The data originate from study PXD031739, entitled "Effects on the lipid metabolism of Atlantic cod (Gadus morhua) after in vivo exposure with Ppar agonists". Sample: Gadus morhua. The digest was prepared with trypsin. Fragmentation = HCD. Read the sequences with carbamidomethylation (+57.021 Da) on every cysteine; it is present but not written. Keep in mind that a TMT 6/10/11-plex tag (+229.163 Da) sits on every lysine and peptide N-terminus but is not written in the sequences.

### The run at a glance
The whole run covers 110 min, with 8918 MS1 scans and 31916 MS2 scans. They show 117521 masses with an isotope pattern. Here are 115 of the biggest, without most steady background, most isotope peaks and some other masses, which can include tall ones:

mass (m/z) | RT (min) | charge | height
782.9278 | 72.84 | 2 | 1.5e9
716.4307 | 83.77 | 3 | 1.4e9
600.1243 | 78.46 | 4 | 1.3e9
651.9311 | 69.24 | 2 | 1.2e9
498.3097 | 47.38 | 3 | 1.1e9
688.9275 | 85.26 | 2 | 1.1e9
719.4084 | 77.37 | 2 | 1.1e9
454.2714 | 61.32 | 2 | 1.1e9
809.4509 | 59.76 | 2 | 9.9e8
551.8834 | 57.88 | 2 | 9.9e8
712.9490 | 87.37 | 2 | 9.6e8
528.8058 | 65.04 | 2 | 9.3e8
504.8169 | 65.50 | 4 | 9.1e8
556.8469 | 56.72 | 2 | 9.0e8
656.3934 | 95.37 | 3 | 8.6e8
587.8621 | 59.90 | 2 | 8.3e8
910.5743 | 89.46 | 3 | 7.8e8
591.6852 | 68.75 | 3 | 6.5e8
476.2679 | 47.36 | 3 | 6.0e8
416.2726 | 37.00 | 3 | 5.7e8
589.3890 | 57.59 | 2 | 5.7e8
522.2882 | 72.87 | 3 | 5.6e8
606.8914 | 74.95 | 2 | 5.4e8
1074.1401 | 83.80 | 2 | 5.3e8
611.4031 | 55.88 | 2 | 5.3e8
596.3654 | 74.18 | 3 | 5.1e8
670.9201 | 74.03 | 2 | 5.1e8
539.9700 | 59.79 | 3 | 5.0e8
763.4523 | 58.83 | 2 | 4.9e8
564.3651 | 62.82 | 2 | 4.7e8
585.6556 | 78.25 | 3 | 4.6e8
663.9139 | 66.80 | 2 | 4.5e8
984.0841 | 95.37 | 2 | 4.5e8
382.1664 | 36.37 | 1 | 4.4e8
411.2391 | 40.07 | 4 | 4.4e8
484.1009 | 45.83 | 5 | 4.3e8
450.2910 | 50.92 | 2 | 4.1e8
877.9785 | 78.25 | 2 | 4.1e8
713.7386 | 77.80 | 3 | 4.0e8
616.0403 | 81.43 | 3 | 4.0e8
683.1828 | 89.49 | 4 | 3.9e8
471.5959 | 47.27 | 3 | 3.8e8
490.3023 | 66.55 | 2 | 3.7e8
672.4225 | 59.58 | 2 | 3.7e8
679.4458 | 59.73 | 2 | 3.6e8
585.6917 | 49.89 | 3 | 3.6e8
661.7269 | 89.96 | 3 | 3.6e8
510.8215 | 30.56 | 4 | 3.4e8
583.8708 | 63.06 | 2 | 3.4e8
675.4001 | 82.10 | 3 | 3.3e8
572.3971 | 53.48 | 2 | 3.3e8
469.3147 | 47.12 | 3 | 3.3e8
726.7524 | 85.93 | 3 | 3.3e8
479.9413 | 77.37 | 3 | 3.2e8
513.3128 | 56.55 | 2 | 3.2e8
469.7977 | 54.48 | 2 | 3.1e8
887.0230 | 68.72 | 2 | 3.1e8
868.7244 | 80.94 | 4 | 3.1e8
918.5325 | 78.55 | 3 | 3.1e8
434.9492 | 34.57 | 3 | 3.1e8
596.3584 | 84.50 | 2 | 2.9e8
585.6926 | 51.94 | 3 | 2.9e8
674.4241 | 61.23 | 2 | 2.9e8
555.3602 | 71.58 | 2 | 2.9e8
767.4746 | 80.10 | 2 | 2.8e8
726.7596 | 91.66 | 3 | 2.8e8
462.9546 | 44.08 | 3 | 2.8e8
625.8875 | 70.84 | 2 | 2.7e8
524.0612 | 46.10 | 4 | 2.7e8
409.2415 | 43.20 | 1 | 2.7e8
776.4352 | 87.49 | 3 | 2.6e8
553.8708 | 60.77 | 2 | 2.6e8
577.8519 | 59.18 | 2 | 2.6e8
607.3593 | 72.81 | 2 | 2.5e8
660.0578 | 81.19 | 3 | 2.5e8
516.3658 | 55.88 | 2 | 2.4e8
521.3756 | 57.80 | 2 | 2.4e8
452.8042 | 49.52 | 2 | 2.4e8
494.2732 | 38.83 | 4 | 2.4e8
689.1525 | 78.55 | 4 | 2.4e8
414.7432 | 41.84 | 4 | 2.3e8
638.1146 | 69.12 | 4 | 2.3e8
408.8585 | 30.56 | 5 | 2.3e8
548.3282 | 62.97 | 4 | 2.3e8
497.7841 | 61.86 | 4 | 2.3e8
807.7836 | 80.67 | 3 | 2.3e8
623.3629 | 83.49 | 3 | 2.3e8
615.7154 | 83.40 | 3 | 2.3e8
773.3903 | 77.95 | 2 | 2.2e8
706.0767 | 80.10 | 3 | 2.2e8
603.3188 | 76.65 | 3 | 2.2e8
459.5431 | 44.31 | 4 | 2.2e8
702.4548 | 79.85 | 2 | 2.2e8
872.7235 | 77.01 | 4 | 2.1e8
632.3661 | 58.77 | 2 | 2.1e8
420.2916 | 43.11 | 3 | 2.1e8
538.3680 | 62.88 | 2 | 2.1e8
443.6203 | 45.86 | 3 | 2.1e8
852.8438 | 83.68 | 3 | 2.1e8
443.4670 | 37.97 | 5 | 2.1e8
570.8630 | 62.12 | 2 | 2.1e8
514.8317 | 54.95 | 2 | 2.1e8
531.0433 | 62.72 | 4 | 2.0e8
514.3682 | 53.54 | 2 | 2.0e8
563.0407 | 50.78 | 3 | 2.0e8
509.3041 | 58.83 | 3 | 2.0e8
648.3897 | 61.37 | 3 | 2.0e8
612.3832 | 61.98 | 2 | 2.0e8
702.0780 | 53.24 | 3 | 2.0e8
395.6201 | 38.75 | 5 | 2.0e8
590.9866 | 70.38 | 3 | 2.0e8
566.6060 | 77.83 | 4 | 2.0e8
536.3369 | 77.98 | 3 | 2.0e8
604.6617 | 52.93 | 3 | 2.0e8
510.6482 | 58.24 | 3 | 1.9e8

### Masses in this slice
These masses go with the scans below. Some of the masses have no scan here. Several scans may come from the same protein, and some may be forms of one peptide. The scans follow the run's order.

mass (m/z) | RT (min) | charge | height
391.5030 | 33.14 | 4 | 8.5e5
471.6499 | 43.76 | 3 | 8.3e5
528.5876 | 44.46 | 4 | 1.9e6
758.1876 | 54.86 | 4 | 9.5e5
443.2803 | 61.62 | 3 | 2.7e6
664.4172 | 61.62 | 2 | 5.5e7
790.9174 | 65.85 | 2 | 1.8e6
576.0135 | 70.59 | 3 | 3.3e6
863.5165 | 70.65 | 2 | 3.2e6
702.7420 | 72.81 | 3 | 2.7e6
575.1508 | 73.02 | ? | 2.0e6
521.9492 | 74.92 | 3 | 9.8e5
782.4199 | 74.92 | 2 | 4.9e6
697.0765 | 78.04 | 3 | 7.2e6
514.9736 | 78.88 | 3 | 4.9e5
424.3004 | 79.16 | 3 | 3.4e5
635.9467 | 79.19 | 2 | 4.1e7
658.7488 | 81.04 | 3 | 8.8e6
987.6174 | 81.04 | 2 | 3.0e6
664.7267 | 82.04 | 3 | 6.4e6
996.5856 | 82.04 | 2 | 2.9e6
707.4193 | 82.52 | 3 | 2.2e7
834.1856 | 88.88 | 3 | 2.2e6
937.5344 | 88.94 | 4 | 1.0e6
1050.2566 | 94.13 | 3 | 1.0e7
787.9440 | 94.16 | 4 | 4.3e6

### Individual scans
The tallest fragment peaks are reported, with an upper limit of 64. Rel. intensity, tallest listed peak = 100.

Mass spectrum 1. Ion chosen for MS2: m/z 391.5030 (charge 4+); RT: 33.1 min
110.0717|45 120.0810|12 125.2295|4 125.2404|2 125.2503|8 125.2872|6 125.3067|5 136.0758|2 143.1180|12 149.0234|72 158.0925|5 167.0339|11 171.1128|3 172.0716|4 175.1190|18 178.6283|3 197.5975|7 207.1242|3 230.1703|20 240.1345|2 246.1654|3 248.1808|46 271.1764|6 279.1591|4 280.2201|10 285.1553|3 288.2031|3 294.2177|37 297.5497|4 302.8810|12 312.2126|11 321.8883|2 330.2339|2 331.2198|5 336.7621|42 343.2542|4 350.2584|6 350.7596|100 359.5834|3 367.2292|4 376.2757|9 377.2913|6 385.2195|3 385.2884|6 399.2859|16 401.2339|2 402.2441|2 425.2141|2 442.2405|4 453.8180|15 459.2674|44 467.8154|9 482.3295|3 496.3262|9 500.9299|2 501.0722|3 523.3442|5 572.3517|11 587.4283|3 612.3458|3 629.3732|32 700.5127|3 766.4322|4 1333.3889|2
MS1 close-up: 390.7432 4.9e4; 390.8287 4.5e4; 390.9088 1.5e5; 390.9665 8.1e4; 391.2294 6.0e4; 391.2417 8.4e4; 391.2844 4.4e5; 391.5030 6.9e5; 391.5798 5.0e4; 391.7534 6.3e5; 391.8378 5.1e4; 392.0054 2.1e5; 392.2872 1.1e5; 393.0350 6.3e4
Possible identities:
  KLPHGIGNLR (almost certain)
Protein: Leucine-rich repeat protein SHOC-2 (SHOC2, A0A8C5FE16)
Ions assigned:
b2^2 350.7596
imm H 110.0717
y4 459.2674
b1^2 294.2177
y6 629.3732
intact tag 230.1703
y1 175.1190
b3^2 399.2859
int GI-CO 143.1180
y5 572.3517
b4^3 312.2126
b4^2 467.8154
b5^2 496.3262
y2-NH3 271.1764
y1-NH3 158.0925
b5^3 331.2198
y7 766.4322
y4-NH3 442.2405
int GN 172.0716
y2 288.2031
int IGN 285.1553
b1 587.4283
y6-NH3 612.3458
b2 700.5127
int GI 171.1128
y3-NH3 385.2195
y3 402.2441

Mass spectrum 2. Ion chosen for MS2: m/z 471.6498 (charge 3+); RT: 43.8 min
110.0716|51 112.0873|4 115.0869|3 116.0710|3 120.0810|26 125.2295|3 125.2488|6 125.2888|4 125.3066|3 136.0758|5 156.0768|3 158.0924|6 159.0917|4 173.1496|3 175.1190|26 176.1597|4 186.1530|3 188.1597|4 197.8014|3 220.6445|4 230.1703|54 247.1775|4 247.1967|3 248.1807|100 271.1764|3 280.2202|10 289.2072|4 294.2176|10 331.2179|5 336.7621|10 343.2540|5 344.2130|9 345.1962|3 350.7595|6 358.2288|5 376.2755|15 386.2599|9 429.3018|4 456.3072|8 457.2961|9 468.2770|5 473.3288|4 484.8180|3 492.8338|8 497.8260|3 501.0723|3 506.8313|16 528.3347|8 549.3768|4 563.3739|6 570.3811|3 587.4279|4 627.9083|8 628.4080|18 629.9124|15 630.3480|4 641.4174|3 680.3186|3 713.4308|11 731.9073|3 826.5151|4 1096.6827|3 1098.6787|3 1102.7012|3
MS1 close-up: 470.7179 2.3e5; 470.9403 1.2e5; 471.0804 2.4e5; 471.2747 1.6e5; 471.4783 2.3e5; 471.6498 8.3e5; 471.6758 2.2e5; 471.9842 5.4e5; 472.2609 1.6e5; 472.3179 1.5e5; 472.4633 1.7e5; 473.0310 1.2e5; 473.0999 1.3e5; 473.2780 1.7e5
Possible identities:
  KLPNTLLR (almost certain)
Protein: Peptidase A2 domain-containing protein (ankrd40, A0A8C5B020)
Ions assigned:
intact tag 230.1703
y1 175.1190
b5^2 506.8313
y6 713.4308
b1^2 294.2176
b4^2 456.3072
y1-NH3 158.0924
b2^2 350.7595
b6^2 563.3739
y7 826.5151
imm R-NH3 112.0873
b1 587.4279
b5-H2O^2 497.8260
y2-NH3 271.1764

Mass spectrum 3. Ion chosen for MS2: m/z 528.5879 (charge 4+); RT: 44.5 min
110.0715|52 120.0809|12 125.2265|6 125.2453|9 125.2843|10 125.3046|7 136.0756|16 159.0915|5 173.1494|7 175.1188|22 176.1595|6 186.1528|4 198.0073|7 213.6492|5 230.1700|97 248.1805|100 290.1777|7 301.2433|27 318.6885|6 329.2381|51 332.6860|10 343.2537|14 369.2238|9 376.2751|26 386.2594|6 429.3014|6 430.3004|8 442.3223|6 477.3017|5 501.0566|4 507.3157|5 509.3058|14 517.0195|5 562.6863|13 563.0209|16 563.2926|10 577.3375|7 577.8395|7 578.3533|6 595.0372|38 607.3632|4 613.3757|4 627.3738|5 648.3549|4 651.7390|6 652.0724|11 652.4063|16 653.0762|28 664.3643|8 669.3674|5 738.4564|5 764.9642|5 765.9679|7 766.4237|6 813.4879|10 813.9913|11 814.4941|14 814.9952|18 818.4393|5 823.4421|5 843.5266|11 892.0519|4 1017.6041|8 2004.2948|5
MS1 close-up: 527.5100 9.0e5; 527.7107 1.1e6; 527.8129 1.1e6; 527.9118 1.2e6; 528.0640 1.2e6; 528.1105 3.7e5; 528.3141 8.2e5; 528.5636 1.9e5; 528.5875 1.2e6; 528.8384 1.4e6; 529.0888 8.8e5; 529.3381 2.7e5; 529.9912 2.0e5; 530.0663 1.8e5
Possible identities:
  VPPLTKPKPGSFR (more likely than not)
Protein: Cordon-bleu ubiquitin-like domain-containing protein (A0A8C5FSR7), if the peptide is right
Ions assigned:
intact tag 230.1700
b1 329.2381
y12^3 595.0372
a1 301.2433
y1 175.1188
y11^3 M+1 563.0209
y7^2 509.3058
y11^3 562.6863
imm F 120.0809
y11^2 843.5266
y5 563.2926
y7 1017.6041
y9^2 738.4564
b8^3 517.0195
y12^2 892.0519

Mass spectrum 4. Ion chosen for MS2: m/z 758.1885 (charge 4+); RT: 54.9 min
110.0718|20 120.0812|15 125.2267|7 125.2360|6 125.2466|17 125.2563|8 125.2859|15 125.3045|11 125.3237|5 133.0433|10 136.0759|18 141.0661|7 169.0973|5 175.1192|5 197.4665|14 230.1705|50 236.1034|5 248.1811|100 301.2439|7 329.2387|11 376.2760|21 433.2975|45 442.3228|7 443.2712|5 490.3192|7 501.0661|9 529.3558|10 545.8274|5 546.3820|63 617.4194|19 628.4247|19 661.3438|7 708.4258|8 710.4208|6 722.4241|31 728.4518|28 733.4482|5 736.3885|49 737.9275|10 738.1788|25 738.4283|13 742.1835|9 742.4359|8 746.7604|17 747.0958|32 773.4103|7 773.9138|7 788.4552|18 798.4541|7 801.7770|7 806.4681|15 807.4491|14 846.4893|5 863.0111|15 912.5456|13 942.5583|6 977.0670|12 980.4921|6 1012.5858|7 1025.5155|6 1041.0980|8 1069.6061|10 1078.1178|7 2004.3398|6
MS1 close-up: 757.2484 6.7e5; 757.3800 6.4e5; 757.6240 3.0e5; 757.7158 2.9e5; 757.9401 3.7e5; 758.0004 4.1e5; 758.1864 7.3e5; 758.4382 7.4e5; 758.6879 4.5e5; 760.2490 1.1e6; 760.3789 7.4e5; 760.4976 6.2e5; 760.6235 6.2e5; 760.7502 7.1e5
Possible identities:
  VLSVCPSNKPAIVEAGGM[+15.9949]QALGK (highly likely)
Protein: Junction plakoglobin a (A0A8C5AFW9)
Ions assigned:
y3 546.3820
intact tag 230.1705
y2 433.2975
b9^2 722.4241
y5-NH3 728.4518
y1 376.2760
y4 617.4194
b4 628.4247
b5 788.4552
b11^2 806.4681
b12^2 863.0111
b13^2 912.5456
b14^2 977.0670
b1 329.2387
b3 529.3558
imm C(cam) 133.0433
b17^2 1069.6061
precursor-CH4SO^4 742.1835
precursor-CH4SO^4 M+1 742.4359
b16^2 1041.0980
a1 301.2439
b2 442.3228
b15^2 1012.5858
y8-CH4SO 942.5583

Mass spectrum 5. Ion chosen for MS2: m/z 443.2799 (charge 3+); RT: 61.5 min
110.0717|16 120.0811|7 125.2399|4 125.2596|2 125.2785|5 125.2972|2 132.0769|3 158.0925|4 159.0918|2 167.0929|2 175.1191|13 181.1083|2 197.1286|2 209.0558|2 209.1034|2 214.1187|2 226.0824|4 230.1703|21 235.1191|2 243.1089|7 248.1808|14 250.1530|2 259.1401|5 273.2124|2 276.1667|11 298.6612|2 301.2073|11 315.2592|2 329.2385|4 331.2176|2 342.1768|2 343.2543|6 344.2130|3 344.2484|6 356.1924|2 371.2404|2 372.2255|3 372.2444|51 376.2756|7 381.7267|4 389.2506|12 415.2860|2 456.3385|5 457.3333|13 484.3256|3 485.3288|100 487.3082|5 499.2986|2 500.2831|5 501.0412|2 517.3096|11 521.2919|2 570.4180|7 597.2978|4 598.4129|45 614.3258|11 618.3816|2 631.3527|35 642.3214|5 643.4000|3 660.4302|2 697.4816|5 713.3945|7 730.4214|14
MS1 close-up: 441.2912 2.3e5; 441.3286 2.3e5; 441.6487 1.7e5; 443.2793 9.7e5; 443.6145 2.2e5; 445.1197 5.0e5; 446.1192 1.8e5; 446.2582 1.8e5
Possible identities:
  AALIVNQLTR (almost certain)
Protein: Junction plakoglobin a (A0A8C5AFW9)
Ions assigned:
b3 485.3288
b2 372.2444
b4 598.4129
y5 631.3527
intact tag 230.1703
y6 730.4214
y1 175.1191
a3 457.3333
y3 389.2506
y4 517.3096
b1 301.2073
y2 276.1667
y5-NH3 614.3258
int NQ 243.1089
y6-NH3 713.3945
a4 570.4180
a2 344.2484
b5 697.4816
y2-NH3 259.1401
y4-NH3 500.2831
y1-NH3 158.0925
y3-NH3 372.2255
int NQL 356.1924
a1 273.2124
int VN 214.1187
int VNQ 342.1768
y3-H2O 371.2404
y4-H2O 499.2986
y4-H2O^2 250.1530

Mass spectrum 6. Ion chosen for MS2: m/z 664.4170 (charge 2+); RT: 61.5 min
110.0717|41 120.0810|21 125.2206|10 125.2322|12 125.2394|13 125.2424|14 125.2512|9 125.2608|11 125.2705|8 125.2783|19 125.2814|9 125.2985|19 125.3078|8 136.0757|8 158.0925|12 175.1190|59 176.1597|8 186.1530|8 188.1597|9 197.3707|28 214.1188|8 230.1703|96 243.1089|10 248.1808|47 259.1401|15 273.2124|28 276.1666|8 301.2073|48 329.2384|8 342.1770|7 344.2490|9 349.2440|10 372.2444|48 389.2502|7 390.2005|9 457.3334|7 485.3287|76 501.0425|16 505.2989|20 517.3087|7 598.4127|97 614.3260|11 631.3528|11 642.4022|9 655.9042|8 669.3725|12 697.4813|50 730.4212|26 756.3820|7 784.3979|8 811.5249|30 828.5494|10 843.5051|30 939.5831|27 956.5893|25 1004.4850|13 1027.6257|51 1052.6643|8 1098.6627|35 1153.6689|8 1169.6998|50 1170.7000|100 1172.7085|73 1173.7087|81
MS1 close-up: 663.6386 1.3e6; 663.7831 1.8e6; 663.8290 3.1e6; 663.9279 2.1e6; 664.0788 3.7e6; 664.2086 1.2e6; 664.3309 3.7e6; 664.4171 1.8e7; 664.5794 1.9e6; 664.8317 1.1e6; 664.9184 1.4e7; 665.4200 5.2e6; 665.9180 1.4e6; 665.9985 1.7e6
The same neutral mass as scan 5, at another charge and at about the same time. Shared peaks include scan 5's b4, b5, y1, y2, y3, y4, y5 and y6.
Possible identities:
  AALIVNQLTR (almost certain)
Protein: Junction plakoglobin a (A0A8C5AFW9)
Ions assigned:
b4 598.4127
intact tag 230.1703
b3 485.3287
y1 175.1190
y9 1027.6257
b5 697.4813
b2 372.2444
b1 301.2073
b6 811.5249
y7 843.5051
a1 273.2124
b7 939.5831
y6 730.4212
y8 956.5893
y2-NH3 259.1401
y1-NH3 158.0925
y5 631.3528
y5-NH3 614.3260
int NQ 243.1089
a2 344.2490
b8 1052.6643
precursor-NH3^2 655.9042
int VN 214.1188
y2 276.1666
y4 517.3087
a3 457.3334
int VNQ 342.1770
y3 389.2502

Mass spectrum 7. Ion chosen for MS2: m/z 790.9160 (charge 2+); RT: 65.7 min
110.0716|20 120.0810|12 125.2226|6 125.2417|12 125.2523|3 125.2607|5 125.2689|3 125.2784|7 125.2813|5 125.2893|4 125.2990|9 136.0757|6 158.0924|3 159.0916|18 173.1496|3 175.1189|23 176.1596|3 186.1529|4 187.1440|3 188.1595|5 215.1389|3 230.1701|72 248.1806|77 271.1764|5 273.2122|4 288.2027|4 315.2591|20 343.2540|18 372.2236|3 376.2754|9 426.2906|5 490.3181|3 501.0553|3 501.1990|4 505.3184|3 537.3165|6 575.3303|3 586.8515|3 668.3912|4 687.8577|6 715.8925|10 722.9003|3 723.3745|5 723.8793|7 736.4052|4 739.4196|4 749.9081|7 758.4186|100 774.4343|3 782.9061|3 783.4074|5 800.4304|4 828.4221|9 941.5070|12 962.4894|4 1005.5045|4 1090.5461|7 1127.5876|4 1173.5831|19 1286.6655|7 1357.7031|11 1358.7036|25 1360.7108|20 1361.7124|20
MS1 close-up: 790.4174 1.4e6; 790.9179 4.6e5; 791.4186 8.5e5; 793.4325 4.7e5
Possible identities:
  LM[+15.9949]QNCLWTLR isolated at M+1 (almost certain)
Protein: Junction plakoglobin a (A0A8C5AFW9)
Ions assigned:
precursor-CH4SO^2 758.4186
intact tag 230.1701
y1 175.1189
a1 315.2591
b7-H2O 1173.5831
imm W 159.0916
b1 343.2540
b6-CH4SO 941.5070
b5-CH4SO 828.4221
y8 1090.5461
y2-NH3 271.1764
b2-CH4SO 426.2906
b7-CH4SO 1127.5876
b6 1005.5045
y7 962.4894
b4-CH4SO 668.3912
y2 288.2027
y1-NH3 158.0924
y3-NH3 372.2236
y4 575.3303

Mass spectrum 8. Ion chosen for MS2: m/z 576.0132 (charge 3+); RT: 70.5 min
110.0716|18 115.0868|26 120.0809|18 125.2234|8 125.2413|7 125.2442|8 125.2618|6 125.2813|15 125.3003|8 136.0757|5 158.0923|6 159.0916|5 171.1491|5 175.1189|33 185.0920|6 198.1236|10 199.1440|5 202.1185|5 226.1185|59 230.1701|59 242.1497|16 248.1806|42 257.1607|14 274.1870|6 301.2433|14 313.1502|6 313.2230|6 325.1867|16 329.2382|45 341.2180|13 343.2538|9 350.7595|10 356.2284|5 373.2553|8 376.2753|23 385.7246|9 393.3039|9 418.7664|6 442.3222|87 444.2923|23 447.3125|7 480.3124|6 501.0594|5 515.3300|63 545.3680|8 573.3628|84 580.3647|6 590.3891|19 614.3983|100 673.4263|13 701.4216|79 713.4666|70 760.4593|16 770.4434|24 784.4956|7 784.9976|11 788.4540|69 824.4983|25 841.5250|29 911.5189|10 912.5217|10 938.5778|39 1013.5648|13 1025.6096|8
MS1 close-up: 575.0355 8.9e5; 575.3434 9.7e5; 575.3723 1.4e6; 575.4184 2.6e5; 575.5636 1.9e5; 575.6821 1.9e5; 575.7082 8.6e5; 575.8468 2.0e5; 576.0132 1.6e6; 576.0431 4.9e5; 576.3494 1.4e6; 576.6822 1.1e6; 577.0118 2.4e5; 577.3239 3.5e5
Possible identities:
  VLMQSPQVVAAVVR (almost certain)
Protein: Junction plakoglobin a (A0A8C5AFW9)
Ions assigned:
y6 614.3983
b2 442.3222
b3 573.3628
b4 701.4216
y7 713.4666
b5 788.4540
y5 515.3300
intact tag 230.1701
int PQ 226.1185
b1 329.2382
y9 938.5778
y1 175.1189
y8 841.5250
y8-NH3 824.4983
b5-H2O 770.4434
y4 444.2923
int VAA 242.1497
a5 760.4593
int PQV 325.1867
y2-NH3 257.1607
a1 301.2433
a4 673.4263
int VVAA 341.2180
b7 1013.5648
int PQ-CO 198.1236
y3 373.2553
y10 1025.6096
a3 545.3680
int QSP 313.1502
y1-NH3 158.0923
y2 274.1870
int SP 185.0920
int VV-CO 171.1491
int VV 199.1440
y3-NH3 356.2284

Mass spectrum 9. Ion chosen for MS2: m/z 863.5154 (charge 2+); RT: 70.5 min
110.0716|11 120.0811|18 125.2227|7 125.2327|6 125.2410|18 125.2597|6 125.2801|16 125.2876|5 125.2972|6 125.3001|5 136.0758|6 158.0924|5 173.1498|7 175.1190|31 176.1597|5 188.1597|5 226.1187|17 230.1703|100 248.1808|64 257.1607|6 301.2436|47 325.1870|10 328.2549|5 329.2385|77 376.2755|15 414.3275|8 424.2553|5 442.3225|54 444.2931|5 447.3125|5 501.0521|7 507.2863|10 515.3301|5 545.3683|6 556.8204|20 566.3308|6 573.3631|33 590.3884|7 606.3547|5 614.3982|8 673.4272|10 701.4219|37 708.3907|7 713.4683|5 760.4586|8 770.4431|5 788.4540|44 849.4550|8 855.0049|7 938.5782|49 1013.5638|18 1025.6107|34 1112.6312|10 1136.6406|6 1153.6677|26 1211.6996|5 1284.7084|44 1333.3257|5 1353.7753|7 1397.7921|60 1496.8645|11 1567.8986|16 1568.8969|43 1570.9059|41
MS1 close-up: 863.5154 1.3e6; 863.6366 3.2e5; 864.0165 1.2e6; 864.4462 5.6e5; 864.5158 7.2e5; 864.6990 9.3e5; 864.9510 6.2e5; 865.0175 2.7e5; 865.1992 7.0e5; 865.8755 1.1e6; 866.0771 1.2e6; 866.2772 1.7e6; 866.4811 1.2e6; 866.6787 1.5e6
The same neutral mass as scan 8, at another charge and at about the same time. Shared peaks include scan 8's b7, y1, y4, y5, y6, y7, y9 and y10.
Possible identities:
  VLMQSPQVVAAVVR (almost certain)
Protein: Junction plakoglobin a (A0A8C5AFW9)
Ions assigned:
intact tag 230.1703
b1 329.2385
y13 1397.7921
b2 442.3225
y9 938.5782
a1 301.2436
b5 788.4540
y12 1284.7084
b4 701.4219
y10 1025.6107
b3 573.3631
y1 175.1190
y11 1153.6677
b7 1013.5638
int PQ 226.1187
int PQV 325.1870
b8 1112.6312
a4 673.4272
a2 414.3275
a5 760.4586
y6 614.3982
precursor-NH3^2 855.0049
b11 1353.7753
a3 545.3683
y11-NH3 1136.6406
y2-NH3 257.1607
int PQVVAA 566.3308
b9 1211.6996
int PQVV 424.2553
y7 713.4683
y5 515.3301
b5-H2O 770.4431
y1-NH3 158.0924
y4 444.2931

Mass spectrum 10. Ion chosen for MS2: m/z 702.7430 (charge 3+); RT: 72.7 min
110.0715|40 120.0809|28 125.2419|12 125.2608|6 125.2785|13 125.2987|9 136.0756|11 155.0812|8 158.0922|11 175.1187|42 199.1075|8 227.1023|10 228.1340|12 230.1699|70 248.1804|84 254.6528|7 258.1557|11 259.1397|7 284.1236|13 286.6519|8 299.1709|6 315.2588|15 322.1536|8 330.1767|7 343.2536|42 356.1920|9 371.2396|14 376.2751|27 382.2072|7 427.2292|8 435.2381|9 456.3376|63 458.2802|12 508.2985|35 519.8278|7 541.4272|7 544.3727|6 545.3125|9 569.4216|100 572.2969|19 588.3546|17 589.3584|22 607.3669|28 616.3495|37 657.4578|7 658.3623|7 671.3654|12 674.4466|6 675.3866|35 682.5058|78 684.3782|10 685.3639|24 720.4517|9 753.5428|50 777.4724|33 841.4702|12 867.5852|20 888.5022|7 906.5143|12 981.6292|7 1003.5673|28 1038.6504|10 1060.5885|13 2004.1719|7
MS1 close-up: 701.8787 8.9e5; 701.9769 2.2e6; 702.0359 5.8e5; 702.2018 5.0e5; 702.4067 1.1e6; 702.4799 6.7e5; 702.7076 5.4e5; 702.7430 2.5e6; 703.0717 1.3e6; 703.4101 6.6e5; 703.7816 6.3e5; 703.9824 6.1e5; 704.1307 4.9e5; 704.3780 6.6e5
Possible identities:
  LIILANNGPEGLVHIM[+15.9949]R isolated at M+1 (almost certain)
Protein: Junction plakoglobin a (A0A8C5AFW9)
Ions assigned:
b3 569.4216
b4 682.5058
intact tag 230.1699
b2 456.3376
b5 753.5428
y1 175.1187
b1 343.2536
imm H 110.0715
y4-CH4SO 508.2985
y7-CH4SO 777.4724
y5-CH4SO 607.3669
y9-CH4SO 1003.5673
b6 867.5852
y4 572.2969
a1 315.2588
y3-CH4SO 371.2396
y10-CH4SO 1060.5885
int GPE 284.1236
y5 671.3654
y8-CH4SO 906.5143
y7 841.4702
y1-NH3 158.0922
y2-CH4SO 258.1557
b8 1038.6504
int PE 227.1023
y3 435.2381
y6-CH4SO 720.4517
y2 322.1536
y4^2 286.6519
int GP 155.0812
int PE-CO 199.1075
b7 981.6292
y4-CH4SO^2 254.6528
a3 541.4272
int LAN 299.1709

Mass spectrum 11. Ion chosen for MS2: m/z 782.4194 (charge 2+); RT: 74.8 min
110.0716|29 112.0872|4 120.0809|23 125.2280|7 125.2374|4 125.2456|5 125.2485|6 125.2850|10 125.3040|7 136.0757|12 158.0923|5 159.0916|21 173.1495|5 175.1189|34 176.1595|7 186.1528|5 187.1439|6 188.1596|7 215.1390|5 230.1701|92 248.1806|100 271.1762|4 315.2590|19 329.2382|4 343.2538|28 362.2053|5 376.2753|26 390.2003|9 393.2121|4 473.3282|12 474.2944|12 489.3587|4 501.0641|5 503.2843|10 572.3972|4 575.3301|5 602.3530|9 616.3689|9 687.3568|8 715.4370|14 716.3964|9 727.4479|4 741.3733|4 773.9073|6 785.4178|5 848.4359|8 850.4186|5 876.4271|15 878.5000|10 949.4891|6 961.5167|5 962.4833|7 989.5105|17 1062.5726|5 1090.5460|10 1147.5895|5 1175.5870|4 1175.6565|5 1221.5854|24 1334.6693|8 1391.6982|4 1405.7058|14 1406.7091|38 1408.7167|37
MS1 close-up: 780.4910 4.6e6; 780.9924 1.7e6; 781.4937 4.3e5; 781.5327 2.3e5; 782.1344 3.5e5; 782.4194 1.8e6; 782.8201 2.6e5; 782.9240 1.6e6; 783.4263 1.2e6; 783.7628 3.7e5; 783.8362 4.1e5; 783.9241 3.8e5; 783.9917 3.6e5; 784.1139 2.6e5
Possible identities:
  LMQNCLWTLR (almost certain)
Protein: Junction plakoglobin a (A0A8C5AFW9)
Ions assigned:
intact tag 230.1701
y1 175.1189
b1 343.2538
y9 1221.5854
imm W 159.0916
a1 315.2590
b6 989.5105
b5 876.4271
b2 474.2944
y8 1090.5460
b4 716.3964
b3 602.3530
a5 848.4359
y7 962.4833
precursor-NH3^2 773.9073
y1-NH3 158.0923
a6 961.5167
y4 575.3301
a7 1147.5895
y2-NH3 271.1762
b7 1175.5870
imm R-NH3 112.0872
Apparently also in the isolation window: CLIVYPWTQR, 2+, precursor 782.93. Ions: b2 503.2843, b3 616.3689, y5 687.3568, b4 715.4370, y6 850.4186, b5 878.5000, y7 949.4891, y8 1062.5726, y9 1175.6565

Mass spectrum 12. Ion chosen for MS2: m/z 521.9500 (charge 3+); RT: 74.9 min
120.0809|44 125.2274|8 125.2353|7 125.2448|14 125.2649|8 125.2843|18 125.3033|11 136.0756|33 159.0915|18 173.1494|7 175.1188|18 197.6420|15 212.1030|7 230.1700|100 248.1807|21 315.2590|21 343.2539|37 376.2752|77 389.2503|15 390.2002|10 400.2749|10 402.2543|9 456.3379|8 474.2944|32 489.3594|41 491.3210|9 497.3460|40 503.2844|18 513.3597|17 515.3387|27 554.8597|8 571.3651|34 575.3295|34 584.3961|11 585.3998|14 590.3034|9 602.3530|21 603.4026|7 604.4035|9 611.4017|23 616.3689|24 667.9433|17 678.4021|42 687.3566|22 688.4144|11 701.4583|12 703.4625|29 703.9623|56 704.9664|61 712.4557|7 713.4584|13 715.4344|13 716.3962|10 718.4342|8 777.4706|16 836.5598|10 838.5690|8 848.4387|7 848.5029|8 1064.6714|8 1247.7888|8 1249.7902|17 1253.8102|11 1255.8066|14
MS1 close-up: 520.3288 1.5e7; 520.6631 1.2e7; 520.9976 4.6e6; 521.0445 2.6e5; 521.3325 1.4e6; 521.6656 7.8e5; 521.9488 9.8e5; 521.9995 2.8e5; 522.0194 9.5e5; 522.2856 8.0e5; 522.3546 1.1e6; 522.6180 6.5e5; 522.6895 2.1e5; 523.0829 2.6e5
The same neutral mass as scan 11, in a different charge state and at about the same time. Shared peaks include that scan's b1, b2, b3, b4, y1 and y4.
Possible identities:
  LMQNCLWTLR (almost certain)
Protein: Junction plakoglobin a (A0A8C5AFW9)
Ions assigned:
intact tag 230.1700
b1 343.2539
y4 575.3295
b2 474.2944
b3 602.3530
a1 315.2590
imm W 159.0915
y1 175.1188
y3 389.2503
y5 688.4144
b4 716.3962
y6 848.4387

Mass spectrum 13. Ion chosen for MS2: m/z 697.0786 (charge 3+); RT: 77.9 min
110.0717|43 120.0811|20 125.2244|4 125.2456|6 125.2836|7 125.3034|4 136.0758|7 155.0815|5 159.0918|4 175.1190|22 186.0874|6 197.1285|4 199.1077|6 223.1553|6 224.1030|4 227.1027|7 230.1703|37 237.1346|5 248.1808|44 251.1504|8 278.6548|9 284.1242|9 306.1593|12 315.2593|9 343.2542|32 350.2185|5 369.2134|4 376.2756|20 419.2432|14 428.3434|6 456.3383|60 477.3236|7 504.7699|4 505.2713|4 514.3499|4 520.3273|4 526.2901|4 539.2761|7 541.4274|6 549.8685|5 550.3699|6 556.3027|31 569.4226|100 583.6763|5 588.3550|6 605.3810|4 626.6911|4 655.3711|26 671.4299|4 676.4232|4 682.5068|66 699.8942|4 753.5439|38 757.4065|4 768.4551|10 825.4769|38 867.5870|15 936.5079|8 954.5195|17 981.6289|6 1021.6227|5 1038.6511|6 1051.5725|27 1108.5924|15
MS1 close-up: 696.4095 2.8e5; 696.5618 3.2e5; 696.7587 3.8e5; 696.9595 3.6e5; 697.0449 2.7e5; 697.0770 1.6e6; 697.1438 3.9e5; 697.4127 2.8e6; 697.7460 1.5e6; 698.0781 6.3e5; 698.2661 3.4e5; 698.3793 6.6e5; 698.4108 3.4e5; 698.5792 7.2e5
Possible identities:
  LIILANNGPEGLVHIMR (almost certain)
Protein: Junction plakoglobin a (A0A8C5AFW9)
Ions assigned:
b3 569.4226
b4 682.5068
b2 456.3383
imm H 110.0717
b5 753.5439
y7 825.4769
intact tag 230.1703
b1 343.2542
y4 556.3027
y9 1051.5725
y5 655.3711
y1 175.1190
y8 954.5195
y10 1108.5924
b6 867.5870
y3 419.2432
y2 306.1593
y6 768.4551
int GPE 284.1242
a1 315.2593
y4^2 278.6548
y8-H2O 936.5079
int HI 251.1504
int PE 227.1027
y4-NH3 539.2761
a3 541.4274
int AN 186.0874
int PE-CO 199.1077
int HI-CO 223.1553
b7 981.6289
a2 428.3434
b8 1038.6511
int VH 237.1346
b8-NH3 1021.6227
int GP 155.0815
int LVH 350.2185
y9^2 526.2901

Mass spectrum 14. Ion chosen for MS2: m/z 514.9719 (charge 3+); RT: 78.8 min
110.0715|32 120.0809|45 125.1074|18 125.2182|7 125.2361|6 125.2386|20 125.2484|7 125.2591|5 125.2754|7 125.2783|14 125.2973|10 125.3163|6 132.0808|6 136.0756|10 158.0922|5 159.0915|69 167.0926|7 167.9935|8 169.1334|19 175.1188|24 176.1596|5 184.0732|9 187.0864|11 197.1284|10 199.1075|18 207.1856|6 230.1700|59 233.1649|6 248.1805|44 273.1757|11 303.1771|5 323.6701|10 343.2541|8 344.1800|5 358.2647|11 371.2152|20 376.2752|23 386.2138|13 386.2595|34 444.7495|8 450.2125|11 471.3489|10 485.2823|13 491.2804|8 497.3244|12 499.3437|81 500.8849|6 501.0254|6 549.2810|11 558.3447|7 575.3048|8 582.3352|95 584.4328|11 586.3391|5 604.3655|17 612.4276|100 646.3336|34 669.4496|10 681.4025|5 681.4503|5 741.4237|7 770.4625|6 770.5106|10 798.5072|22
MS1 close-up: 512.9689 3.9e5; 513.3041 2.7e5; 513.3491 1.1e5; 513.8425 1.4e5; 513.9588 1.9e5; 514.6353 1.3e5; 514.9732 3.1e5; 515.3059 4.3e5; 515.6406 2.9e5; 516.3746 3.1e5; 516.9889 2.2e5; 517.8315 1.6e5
Possible identities:
  GVLLWVPVM[+15.9949]AGR (almost certain)
Protein: phosphoribosylformylglycinamidine synthase (A0A8C5D2Z2)
Ions assigned:
b4 612.4276
y6-CH4SO 582.3352
b3 499.3437
imm W 159.0915
intact tag 230.1700
y6 646.3336
b2 386.2595
y1 175.1188
b5 798.5072
y4-CH4SO 386.2138
y5-CH4SO 485.2823
a4 584.4328
y4 450.2125
a2 358.2647
y5 549.2810
a3 471.3489
a5 770.5106
y6^2 323.6701
y3 303.1771
y1-NH3 158.0922
y7-CH4SO 681.4025

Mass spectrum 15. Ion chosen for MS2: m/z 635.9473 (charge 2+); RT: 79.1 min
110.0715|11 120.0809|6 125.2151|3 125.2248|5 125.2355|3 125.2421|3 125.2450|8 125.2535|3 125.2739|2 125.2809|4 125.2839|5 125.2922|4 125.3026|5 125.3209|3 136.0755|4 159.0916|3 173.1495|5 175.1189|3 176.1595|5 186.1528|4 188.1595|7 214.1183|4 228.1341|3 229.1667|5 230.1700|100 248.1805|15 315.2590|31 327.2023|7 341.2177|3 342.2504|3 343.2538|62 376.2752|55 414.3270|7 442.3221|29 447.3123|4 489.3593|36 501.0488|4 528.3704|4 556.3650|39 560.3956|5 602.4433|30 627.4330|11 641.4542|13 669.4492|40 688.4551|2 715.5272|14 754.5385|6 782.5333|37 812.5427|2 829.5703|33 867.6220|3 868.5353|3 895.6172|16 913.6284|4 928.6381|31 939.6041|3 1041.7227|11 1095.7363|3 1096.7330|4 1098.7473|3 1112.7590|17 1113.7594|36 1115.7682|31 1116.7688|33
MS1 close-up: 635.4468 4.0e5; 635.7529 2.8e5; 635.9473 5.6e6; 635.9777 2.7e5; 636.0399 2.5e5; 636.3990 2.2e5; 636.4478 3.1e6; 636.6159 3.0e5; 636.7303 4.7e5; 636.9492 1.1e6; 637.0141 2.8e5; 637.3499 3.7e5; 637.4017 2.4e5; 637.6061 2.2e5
Possible identities:
  LVNLLLK (almost certain)
Protein: Junction plakoglobin a (A0A8C5AFW9)
Ions assigned:
intact tag 230.1700
b1 343.2538
y1 376.2752
b4 669.4492
b3 556.3650
b5 782.5333
y2 489.3593
y5 829.5703
a1 315.2590
y6 928.6381
y3 602.4433
b2 442.3221
b6 895.6172
y4 715.5272
a4 641.4542
precursor-NH3^2 627.4330
a2 414.3270
int VNL 327.2023
a5 754.5385
a3 528.3704
int VN 214.1183
int NL 228.1341
int NLL 341.2177
a6 867.6220
y5-NH3 812.5427

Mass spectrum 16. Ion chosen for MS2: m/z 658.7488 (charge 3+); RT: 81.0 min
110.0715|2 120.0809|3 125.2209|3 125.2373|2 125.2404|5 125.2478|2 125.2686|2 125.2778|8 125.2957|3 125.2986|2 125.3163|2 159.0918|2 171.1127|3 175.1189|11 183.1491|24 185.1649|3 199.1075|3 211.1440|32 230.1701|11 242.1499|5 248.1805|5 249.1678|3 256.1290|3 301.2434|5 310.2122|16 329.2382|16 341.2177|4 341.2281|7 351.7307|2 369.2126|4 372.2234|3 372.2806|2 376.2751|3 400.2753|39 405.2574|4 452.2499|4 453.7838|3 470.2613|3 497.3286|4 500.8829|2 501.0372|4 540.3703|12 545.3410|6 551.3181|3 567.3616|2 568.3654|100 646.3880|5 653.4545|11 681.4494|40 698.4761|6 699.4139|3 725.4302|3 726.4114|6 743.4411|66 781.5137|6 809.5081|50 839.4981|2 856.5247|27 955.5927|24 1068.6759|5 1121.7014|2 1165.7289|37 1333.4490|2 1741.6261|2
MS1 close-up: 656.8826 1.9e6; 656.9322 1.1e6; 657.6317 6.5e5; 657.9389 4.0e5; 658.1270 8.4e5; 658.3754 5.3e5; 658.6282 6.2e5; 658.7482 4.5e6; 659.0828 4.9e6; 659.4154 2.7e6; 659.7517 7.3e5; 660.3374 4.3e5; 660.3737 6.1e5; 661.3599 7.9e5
Possible identities:
  VAPALQPLVLPTGLTVR (almost certain)
Protein: phosphoribosylformylglycinamidine synthase (A0A8C5D2Z2)
Ions assigned:
b4 568.3654
y7 743.4411
b6 809.5081
b5 681.4494
b2 400.2753
y11 1165.7289
int PL 211.1440
y8 856.5247
int PL-CO 183.1491
y9 955.5927
b1 329.2382
int PLV 310.2122
a4 540.3703
y1 175.1189
intact tag 230.1701
a5 653.4545
a6 781.5137
y5 545.3410
y7-NH3 726.4114
a1 301.2434
y6 646.3880
int LQ 242.1499
y10 1068.6759
b3 497.3286
int LPTG 369.2126
y7-H2O 725.4302
int PTG 256.1290
int PT 199.1075
y7^2 372.2234
int PTGLT 470.2613
int GL 171.1127
a2 372.2806
y8-NH3 839.4981

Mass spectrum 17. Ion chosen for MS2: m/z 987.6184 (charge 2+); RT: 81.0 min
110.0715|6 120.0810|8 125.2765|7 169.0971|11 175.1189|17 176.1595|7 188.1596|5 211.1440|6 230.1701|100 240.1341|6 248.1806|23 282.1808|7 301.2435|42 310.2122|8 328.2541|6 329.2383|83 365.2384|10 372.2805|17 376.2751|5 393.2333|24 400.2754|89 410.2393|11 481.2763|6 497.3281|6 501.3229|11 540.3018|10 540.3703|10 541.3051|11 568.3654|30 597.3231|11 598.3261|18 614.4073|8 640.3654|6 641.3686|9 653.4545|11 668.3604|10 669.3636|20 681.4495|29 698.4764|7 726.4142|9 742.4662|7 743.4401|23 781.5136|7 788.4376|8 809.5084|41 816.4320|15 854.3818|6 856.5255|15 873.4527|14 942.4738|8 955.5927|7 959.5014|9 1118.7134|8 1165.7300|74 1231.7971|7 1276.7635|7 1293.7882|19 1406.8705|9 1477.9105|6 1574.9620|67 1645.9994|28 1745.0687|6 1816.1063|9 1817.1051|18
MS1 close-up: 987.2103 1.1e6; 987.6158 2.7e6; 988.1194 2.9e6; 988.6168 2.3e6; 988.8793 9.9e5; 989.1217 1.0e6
Same neutral mass as scan 16, in a different charge state and at about the same time. Shared peaks include that scan's b4, b5, b6, y1, y7, y8, y9 and y11.
Possible identities:
  VAPALQPLVLPTGLTVR (almost certain)
Protein: phosphoribosylformylglycinamidine synthase (A0A8C5D2Z2)
Ions assigned:
intact tag 230.1701
b2 400.2754
b1 329.2383
y11 1165.7300
y15 1574.9620
a1 301.2435
b6 809.5084
b4 568.3654
b5 681.4495
y16 1645.9994
y7 743.4401
y12 1293.7882
y1 175.1189
a2 372.2805
y8 856.5255
int AP 169.0971
int PALQ 410.2393
a5 653.4545
a4 540.3703
y13 1406.8705
y7-NH3 726.4142
int PLV 310.2122
b9 1118.7134
y9 955.5927
y12-NH3 1276.7635
int PAL 282.1808
a6 781.5136
b10 1231.7971
y14 1477.9105
int PL 211.1440
b3 497.3281
int APA 240.1341

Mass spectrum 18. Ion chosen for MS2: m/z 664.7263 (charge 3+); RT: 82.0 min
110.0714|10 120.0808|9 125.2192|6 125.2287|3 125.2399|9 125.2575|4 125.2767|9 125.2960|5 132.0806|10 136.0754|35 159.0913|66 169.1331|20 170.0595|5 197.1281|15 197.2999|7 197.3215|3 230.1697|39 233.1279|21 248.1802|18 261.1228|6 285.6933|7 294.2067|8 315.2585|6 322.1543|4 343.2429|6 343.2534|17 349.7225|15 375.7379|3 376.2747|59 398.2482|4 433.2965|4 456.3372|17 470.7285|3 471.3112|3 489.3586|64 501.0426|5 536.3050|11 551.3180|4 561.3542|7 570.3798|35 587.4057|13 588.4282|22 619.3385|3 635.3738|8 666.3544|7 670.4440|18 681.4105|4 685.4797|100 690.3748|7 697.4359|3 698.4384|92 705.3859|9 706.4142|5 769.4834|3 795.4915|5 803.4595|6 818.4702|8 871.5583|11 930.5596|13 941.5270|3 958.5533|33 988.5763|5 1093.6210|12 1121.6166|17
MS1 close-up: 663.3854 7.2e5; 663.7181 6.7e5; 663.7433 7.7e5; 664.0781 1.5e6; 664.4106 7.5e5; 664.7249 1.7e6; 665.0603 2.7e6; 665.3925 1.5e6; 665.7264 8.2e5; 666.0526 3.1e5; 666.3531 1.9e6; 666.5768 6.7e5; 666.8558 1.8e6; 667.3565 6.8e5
Possible identities:
  LLNQPYYWPVIK (almost certain)
Protein: Junction plakoglobin a (A0A8C5AFW9)
Ions assigned:
y4 685.4797
b4 698.4384
imm W 159.0913
y2 489.3586
y1 376.2747
intact tag 230.1697
b3 570.3798
imm Y 136.0754
b6 958.5533
y3 588.4282
int PY-CO 233.1279
int PV-CO 169.1331
a4 670.4440
b2 456.3372
b7 1121.6166
b1 343.2534
int PV 197.1281
a6 930.5596
a7 1093.6210
y5 871.5583
y4^2 343.2429
int PY 261.1228
a1 315.2585
b5 795.4915
b4-NH3 681.4105
b6-NH3 941.5270

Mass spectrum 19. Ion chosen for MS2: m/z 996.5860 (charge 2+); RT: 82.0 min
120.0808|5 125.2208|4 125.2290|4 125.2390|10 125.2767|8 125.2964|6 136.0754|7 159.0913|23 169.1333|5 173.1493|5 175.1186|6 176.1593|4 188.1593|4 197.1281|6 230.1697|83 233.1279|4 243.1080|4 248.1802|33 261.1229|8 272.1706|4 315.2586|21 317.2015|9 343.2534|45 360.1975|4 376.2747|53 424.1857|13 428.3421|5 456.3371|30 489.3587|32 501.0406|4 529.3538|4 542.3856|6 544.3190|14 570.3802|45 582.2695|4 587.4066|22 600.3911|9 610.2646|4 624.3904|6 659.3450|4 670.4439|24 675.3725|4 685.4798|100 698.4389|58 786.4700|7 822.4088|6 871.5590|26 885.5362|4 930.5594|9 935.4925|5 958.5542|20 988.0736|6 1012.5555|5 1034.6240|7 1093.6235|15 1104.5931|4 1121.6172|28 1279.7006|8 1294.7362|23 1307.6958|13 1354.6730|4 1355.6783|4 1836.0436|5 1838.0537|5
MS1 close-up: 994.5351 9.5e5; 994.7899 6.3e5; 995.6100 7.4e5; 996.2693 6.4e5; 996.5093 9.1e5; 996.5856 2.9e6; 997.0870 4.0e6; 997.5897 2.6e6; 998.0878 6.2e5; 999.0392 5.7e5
The same neutral mass as scan 18, in a different charge state and at about the same time. Recurring here: scan 18's b3, b4, b6, b7, y1, y2, y4 and y5.
Possible identities:
  LLNQPYYWPVIK (almost certain)
Protein: Junction plakoglobin a (A0A8C5AFW9)
Ions assigned:
y4 685.4798
intact tag 230.1697
b4 698.4389
y1 376.2747
b3 570.3802
b1 343.2534
y2 489.3587
b2 456.3371
b7 1121.6172
y5 871.5590
a4 670.4439
imm W 159.0913
y8 1294.7362
a1 315.2586
b6 958.5542
a7 1093.6235
b8 1307.6958
int PYY 424.1857
a6 930.5594
int PY 261.1229
a8 1279.7006
imm Y 136.0754
y6 1034.6240
int PV 197.1281
a3 542.3856
precursor-NH3^2 988.0736
a2 428.3421
int PV-CO 169.1333
int NQ 243.1080
int PY-CO 233.1279
int PYYW 610.2646
b7-NH3 1104.5931

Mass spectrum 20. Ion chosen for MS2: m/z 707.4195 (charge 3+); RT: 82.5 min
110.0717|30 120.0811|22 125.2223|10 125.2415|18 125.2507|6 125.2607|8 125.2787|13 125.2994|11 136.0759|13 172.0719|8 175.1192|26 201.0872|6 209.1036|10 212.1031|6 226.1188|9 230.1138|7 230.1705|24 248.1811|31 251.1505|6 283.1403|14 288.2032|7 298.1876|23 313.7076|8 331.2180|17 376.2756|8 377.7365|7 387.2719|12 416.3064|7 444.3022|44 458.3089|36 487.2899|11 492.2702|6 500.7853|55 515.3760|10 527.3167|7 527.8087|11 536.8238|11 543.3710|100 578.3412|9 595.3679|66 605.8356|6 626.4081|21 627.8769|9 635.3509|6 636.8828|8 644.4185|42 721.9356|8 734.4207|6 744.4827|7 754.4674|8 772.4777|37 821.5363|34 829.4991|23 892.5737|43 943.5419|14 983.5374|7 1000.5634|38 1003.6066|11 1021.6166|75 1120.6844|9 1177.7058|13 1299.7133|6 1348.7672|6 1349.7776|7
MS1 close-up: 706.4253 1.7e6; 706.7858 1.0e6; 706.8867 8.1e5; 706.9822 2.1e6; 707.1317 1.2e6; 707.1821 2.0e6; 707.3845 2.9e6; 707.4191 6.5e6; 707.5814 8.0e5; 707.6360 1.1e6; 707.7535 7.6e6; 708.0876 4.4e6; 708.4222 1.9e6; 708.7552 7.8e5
Possible identities:
  TLVTQGNGVEALIHAVLR (almost certain)
Protein: Junction plakoglobin a (A0A8C5AFW9)
Ions assigned:
b3 543.3710
y9 1021.6166
y5 595.3679
b2 444.3022
y8 892.5737
b4 644.4185
b8 1000.5634
b5 772.4777
y4 458.3089
y7 821.5363
imm H 110.0717
y1 175.1192
intact tag 230.1705
y5^2 298.1876
b6 829.4991
b4-H2O 626.4081
b1 331.2180
b7 943.5419
y11 1177.7058
y3 387.2719
y9-H2O 1003.6066
int HA 209.1036
a3 515.3760
y5-NH3 578.3412
y10 1120.6844
b5-H2O 754.4674
int GN 172.0719
b8-NH3 983.5374
int TQ 230.1138
y13 M+1 1349.7776
y2 288.2032
a2 416.3064
a5 744.4827
int EA 201.0872
b11 1299.7133
y13 1348.7672
int IH 251.1505
int TQ-H2O 212.1031

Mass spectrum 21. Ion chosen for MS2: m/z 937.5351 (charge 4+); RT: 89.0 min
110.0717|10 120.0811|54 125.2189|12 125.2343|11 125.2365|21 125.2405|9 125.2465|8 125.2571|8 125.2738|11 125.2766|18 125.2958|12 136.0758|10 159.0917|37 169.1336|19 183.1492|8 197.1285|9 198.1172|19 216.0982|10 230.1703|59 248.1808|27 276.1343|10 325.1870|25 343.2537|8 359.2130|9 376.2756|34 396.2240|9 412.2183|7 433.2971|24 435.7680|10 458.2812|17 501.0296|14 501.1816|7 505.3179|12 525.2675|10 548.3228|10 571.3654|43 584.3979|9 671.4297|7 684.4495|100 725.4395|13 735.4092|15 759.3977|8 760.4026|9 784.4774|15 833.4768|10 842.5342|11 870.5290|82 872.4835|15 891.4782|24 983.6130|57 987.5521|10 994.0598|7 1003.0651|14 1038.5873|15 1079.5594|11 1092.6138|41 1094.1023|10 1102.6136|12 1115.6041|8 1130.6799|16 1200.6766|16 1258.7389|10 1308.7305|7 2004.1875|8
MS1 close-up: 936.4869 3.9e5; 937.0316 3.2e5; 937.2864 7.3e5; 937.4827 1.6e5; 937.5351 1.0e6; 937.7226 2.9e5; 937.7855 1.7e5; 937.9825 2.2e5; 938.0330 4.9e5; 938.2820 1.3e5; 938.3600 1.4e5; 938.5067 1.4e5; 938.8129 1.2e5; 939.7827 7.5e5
Possible identities:
  EVLLWLFQSPVQAEPLSEKPFLTEEK isolated at M+2 (almost certain)
Protein: phosphoribosylformylglycinamidine synthase (A0A8C5D2Z2)
Ions assigned:
b4 684.4495
b5 870.5290
intact tag 230.1703
b6 983.6130
imm F 120.0811
b3 571.3654
y7 1092.6138
imm W 159.0917
y1 376.2756
int PVQ 325.1870
int PV-CO 169.1336
b2 458.2812
y17^2 1200.6766
b7 1130.6799
y4 735.4092
y19^3 872.4835
int PLSEK 784.4774
y14^2 1038.5873
y13^2 1003.0651
y8^2 725.4395
y15^2 1102.6136
y2 505.3179
a5 842.5342
int FQ 276.1343
b8 1258.7389
y10^2 833.4768
y15-NH3^2 1094.1023
int QS 216.0982
int PVQAE 525.2675
int PV 197.1285
b1 359.2130
int PVQA 396.2240
y13-H2O^2 994.0598
int QSPV 412.2183

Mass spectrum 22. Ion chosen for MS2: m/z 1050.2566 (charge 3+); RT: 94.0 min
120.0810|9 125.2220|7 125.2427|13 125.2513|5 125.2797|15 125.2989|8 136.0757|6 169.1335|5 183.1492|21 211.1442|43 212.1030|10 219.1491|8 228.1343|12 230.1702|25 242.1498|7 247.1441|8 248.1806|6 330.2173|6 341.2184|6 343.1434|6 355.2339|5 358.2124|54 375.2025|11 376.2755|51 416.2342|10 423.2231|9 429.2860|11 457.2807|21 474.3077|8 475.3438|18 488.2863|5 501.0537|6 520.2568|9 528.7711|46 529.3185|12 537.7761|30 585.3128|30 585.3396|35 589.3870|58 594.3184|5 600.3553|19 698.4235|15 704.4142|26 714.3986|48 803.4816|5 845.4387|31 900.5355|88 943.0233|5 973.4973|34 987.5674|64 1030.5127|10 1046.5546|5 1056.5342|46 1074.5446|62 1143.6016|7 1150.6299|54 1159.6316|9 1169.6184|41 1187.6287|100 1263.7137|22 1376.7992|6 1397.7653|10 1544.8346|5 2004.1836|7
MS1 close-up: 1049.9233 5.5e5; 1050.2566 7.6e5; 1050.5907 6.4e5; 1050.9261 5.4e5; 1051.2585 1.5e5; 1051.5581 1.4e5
Possible identities:
  GEIANMQTIPLFVQLLYSPVDNVK isolated at M+1 (almost certain)
Protein: Junction plakoglobin a (A0A8C5AFW9)
Ions assigned:
b9 1187.6287
y6 900.5355
y7 987.5674
b8 1074.5446
y3 589.3870
int PLF 358.2124
y8 1150.6299
y1 376.2755
b5 714.3986
b8-H2O 1056.5342
int IP 211.1442
b9-H2O 1169.6184
int PLFVQ 585.3396
b7 973.4973
b6 845.4387
y4 704.4142
intact tag 230.1702
y9 1263.7137
int IP-CO 183.1492
int PLFV 457.2807
b4 600.3553
y2 475.3438
int PLFVQL 698.4235
int VQ 228.1343
b3 529.3185
int FVQ 375.2025
b11 1397.7653
b2 416.2342
imm F 120.0810
a9 1159.6316
int FV 247.1441
int FV-CO 219.1491
int QL 242.1498
y10 1376.7992
int VQL 341.2184
imm Y 136.0757
y5 803.4816
b12 1544.8346
a8 1046.5546
int LFVQ 488.2863
int QLL 355.2339

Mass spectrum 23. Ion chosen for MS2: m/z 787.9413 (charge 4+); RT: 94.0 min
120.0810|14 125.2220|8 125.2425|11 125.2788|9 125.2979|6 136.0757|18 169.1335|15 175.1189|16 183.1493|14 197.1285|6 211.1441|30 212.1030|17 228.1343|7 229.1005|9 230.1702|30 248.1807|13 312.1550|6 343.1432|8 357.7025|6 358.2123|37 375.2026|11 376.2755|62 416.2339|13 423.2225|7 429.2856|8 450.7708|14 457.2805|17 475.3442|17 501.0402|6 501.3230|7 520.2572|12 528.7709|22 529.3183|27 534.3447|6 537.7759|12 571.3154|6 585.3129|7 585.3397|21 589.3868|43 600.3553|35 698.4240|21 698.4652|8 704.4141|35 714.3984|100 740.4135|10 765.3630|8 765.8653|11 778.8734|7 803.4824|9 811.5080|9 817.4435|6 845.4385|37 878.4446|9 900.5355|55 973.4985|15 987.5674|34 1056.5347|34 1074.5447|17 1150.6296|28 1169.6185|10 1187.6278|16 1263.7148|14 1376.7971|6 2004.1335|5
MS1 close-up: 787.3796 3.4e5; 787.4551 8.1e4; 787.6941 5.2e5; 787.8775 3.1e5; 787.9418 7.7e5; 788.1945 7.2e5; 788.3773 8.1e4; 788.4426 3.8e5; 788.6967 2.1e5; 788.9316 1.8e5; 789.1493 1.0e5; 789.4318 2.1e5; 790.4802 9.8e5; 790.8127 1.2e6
Possible identities:
  GEIANMQTIPLFVQLLYSPVDNVK isolated at M+1 (highly likely)
  GEIANMQTIPLFVQ[+0.9840]LLYSPVDNVK (less likely)
Protein: Junction plakoglobin a (A0A8C5AFW9)
Ions assigned under the best match:
b5 714.3984
y1 376.2755
y6 900.5355
y3 589.3868
int PLF 358.2123
b6 845.4385
b4 600.3553
y4 704.4141
y7 987.5674
b8-H2O 1056.5347
intact tag 230.1702
int IP 211.1441
y8 1150.6296
b3 529.3183
int PLFVQL 698.4240
int PLFVQ 585.3397
imm Y 136.0757
b8 1074.5447
y2 475.3442
int PLFV 457.2805
b9 1187.6278
b7 973.4985
int PV-CO 169.1335
int IP-CO 183.1493
imm F 120.0810
y6^2 450.7708
y9 1263.7148
b2 416.2339
int FVQ 375.2026
b9-H2O 1169.6185
y5 803.4824
a3 501.3230
int VQ 228.1343
int PV 197.1285
int PVD 312.1550
y10 1376.7971
a6 817.4435

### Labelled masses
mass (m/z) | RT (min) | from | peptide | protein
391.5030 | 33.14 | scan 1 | KLPHGIGNLR | SHOC2
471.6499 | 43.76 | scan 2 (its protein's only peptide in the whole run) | KLPNTLLR | ankrd40 (rests on one peptide)
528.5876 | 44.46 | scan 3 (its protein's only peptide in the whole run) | VPPLTKPKPGSFR (uncertain) | Cordon-bleu ubiquitin-like domain-containing protein (A0A8C5FSR7), if the peptide is right (rests on one peptide)
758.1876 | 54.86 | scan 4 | VLSVCPSNKPAIVEAGGM[+15.9949]QALGK | Junction plakoglobin a (A0A8C5AFW9)
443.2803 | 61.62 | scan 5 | AALIVNQLTR | Junction plakoglobin a (A0A8C5AFW9)
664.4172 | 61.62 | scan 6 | AALIVNQLTR | Junction plakoglobin a (A0A8C5AFW9)
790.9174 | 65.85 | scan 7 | LM[+15.9949]QNCLWTLR isolated at M+1 | Junction plakoglobin a (A0A8C5AFW9)
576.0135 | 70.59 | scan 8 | VLMQSPQVVAAVVR | Junction plakoglobin a (A0A8C5AFW9)
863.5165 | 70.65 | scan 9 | VLMQSPQVVAAVVR | Junction plakoglobin a (A0A8C5AFW9)
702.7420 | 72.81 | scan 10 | LIILANNGPEGLVHIM[+15.9949]R isolated at M+1 | Junction plakoglobin a (A0A8C5AFW9)
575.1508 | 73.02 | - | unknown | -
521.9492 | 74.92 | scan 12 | LMQNCLWTLR | Junction plakoglobin a (A0A8C5AFW9)
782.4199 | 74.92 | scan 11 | LMQNCLWTLR | Junction plakoglobin a (A0A8C5AFW9)
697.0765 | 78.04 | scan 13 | LIILANNGPEGLVHIMR | Junction plakoglobin a (A0A8C5AFW9)
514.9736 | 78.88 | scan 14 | GVLLWVPVM[+15.9949]AGR | phosphoribosylformylglycinamidine synthase (A0A8C5D2Z2)
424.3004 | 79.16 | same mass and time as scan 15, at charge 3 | LVNLLLK | Junction plakoglobin a (A0A8C5AFW9)
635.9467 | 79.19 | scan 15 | LVNLLLK | Junction plakoglobin a (A0A8C5AFW9)
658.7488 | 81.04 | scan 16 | VAPALQPLVLPTGLTVR | phosphoribosylformylglycinamidine synthase (A0A8C5D2Z2)
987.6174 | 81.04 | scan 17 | VAPALQPLVLPTGLTVR | phosphoribosylformylglycinamidine synthase (A0A8C5D2Z2)
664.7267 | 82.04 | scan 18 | LLNQPYYWPVIK | Junction plakoglobin a (A0A8C5AFW9)
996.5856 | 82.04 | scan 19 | LLNQPYYWPVIK | Junction plakoglobin a (A0A8C5AFW9)
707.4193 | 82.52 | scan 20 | TLVTQGNGVEALIHAVLR | Junction plakoglobin a (A0A8C5AFW9)
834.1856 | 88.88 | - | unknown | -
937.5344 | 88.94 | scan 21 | EVLLWLFQSPVQAEPLSEKPFLTEEK isolated at M+2 | phosphoribosylformylglycinamidine synthase (A0A8C5D2Z2)
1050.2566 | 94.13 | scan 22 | GEIANMQTIPLFVQLLYSPVDNVK isolated at M+1 | Junction plakoglobin a (A0A8C5AFW9)
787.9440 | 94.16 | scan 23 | GEIANMQTIPLFVQLLYSPVDNVK isolated at M+1 | Junction plakoglobin a (A0A8C5AFW9)

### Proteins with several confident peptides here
- Scans 4, 5, 6, 7, 8, 9, 10, 11, 12, 13, 15, 18, 19, 20, 22 and 23: 9 peptides of Junction plakoglobin a (A0A8C5AFW9). These scans cover residues 161-170, 177-190, 303-319, 336-358, 367-376, 426-443, 487-498, 526-532 and 576-599 of its 748 residues.
- Scans 14, 16, 17 and 21: 3 peptides of phosphoribosylformylglycinamidine synthase (A0A8C5D2Z2). These scans cover residues 51-76, 635-651 and 838-849 of its 1314 residues.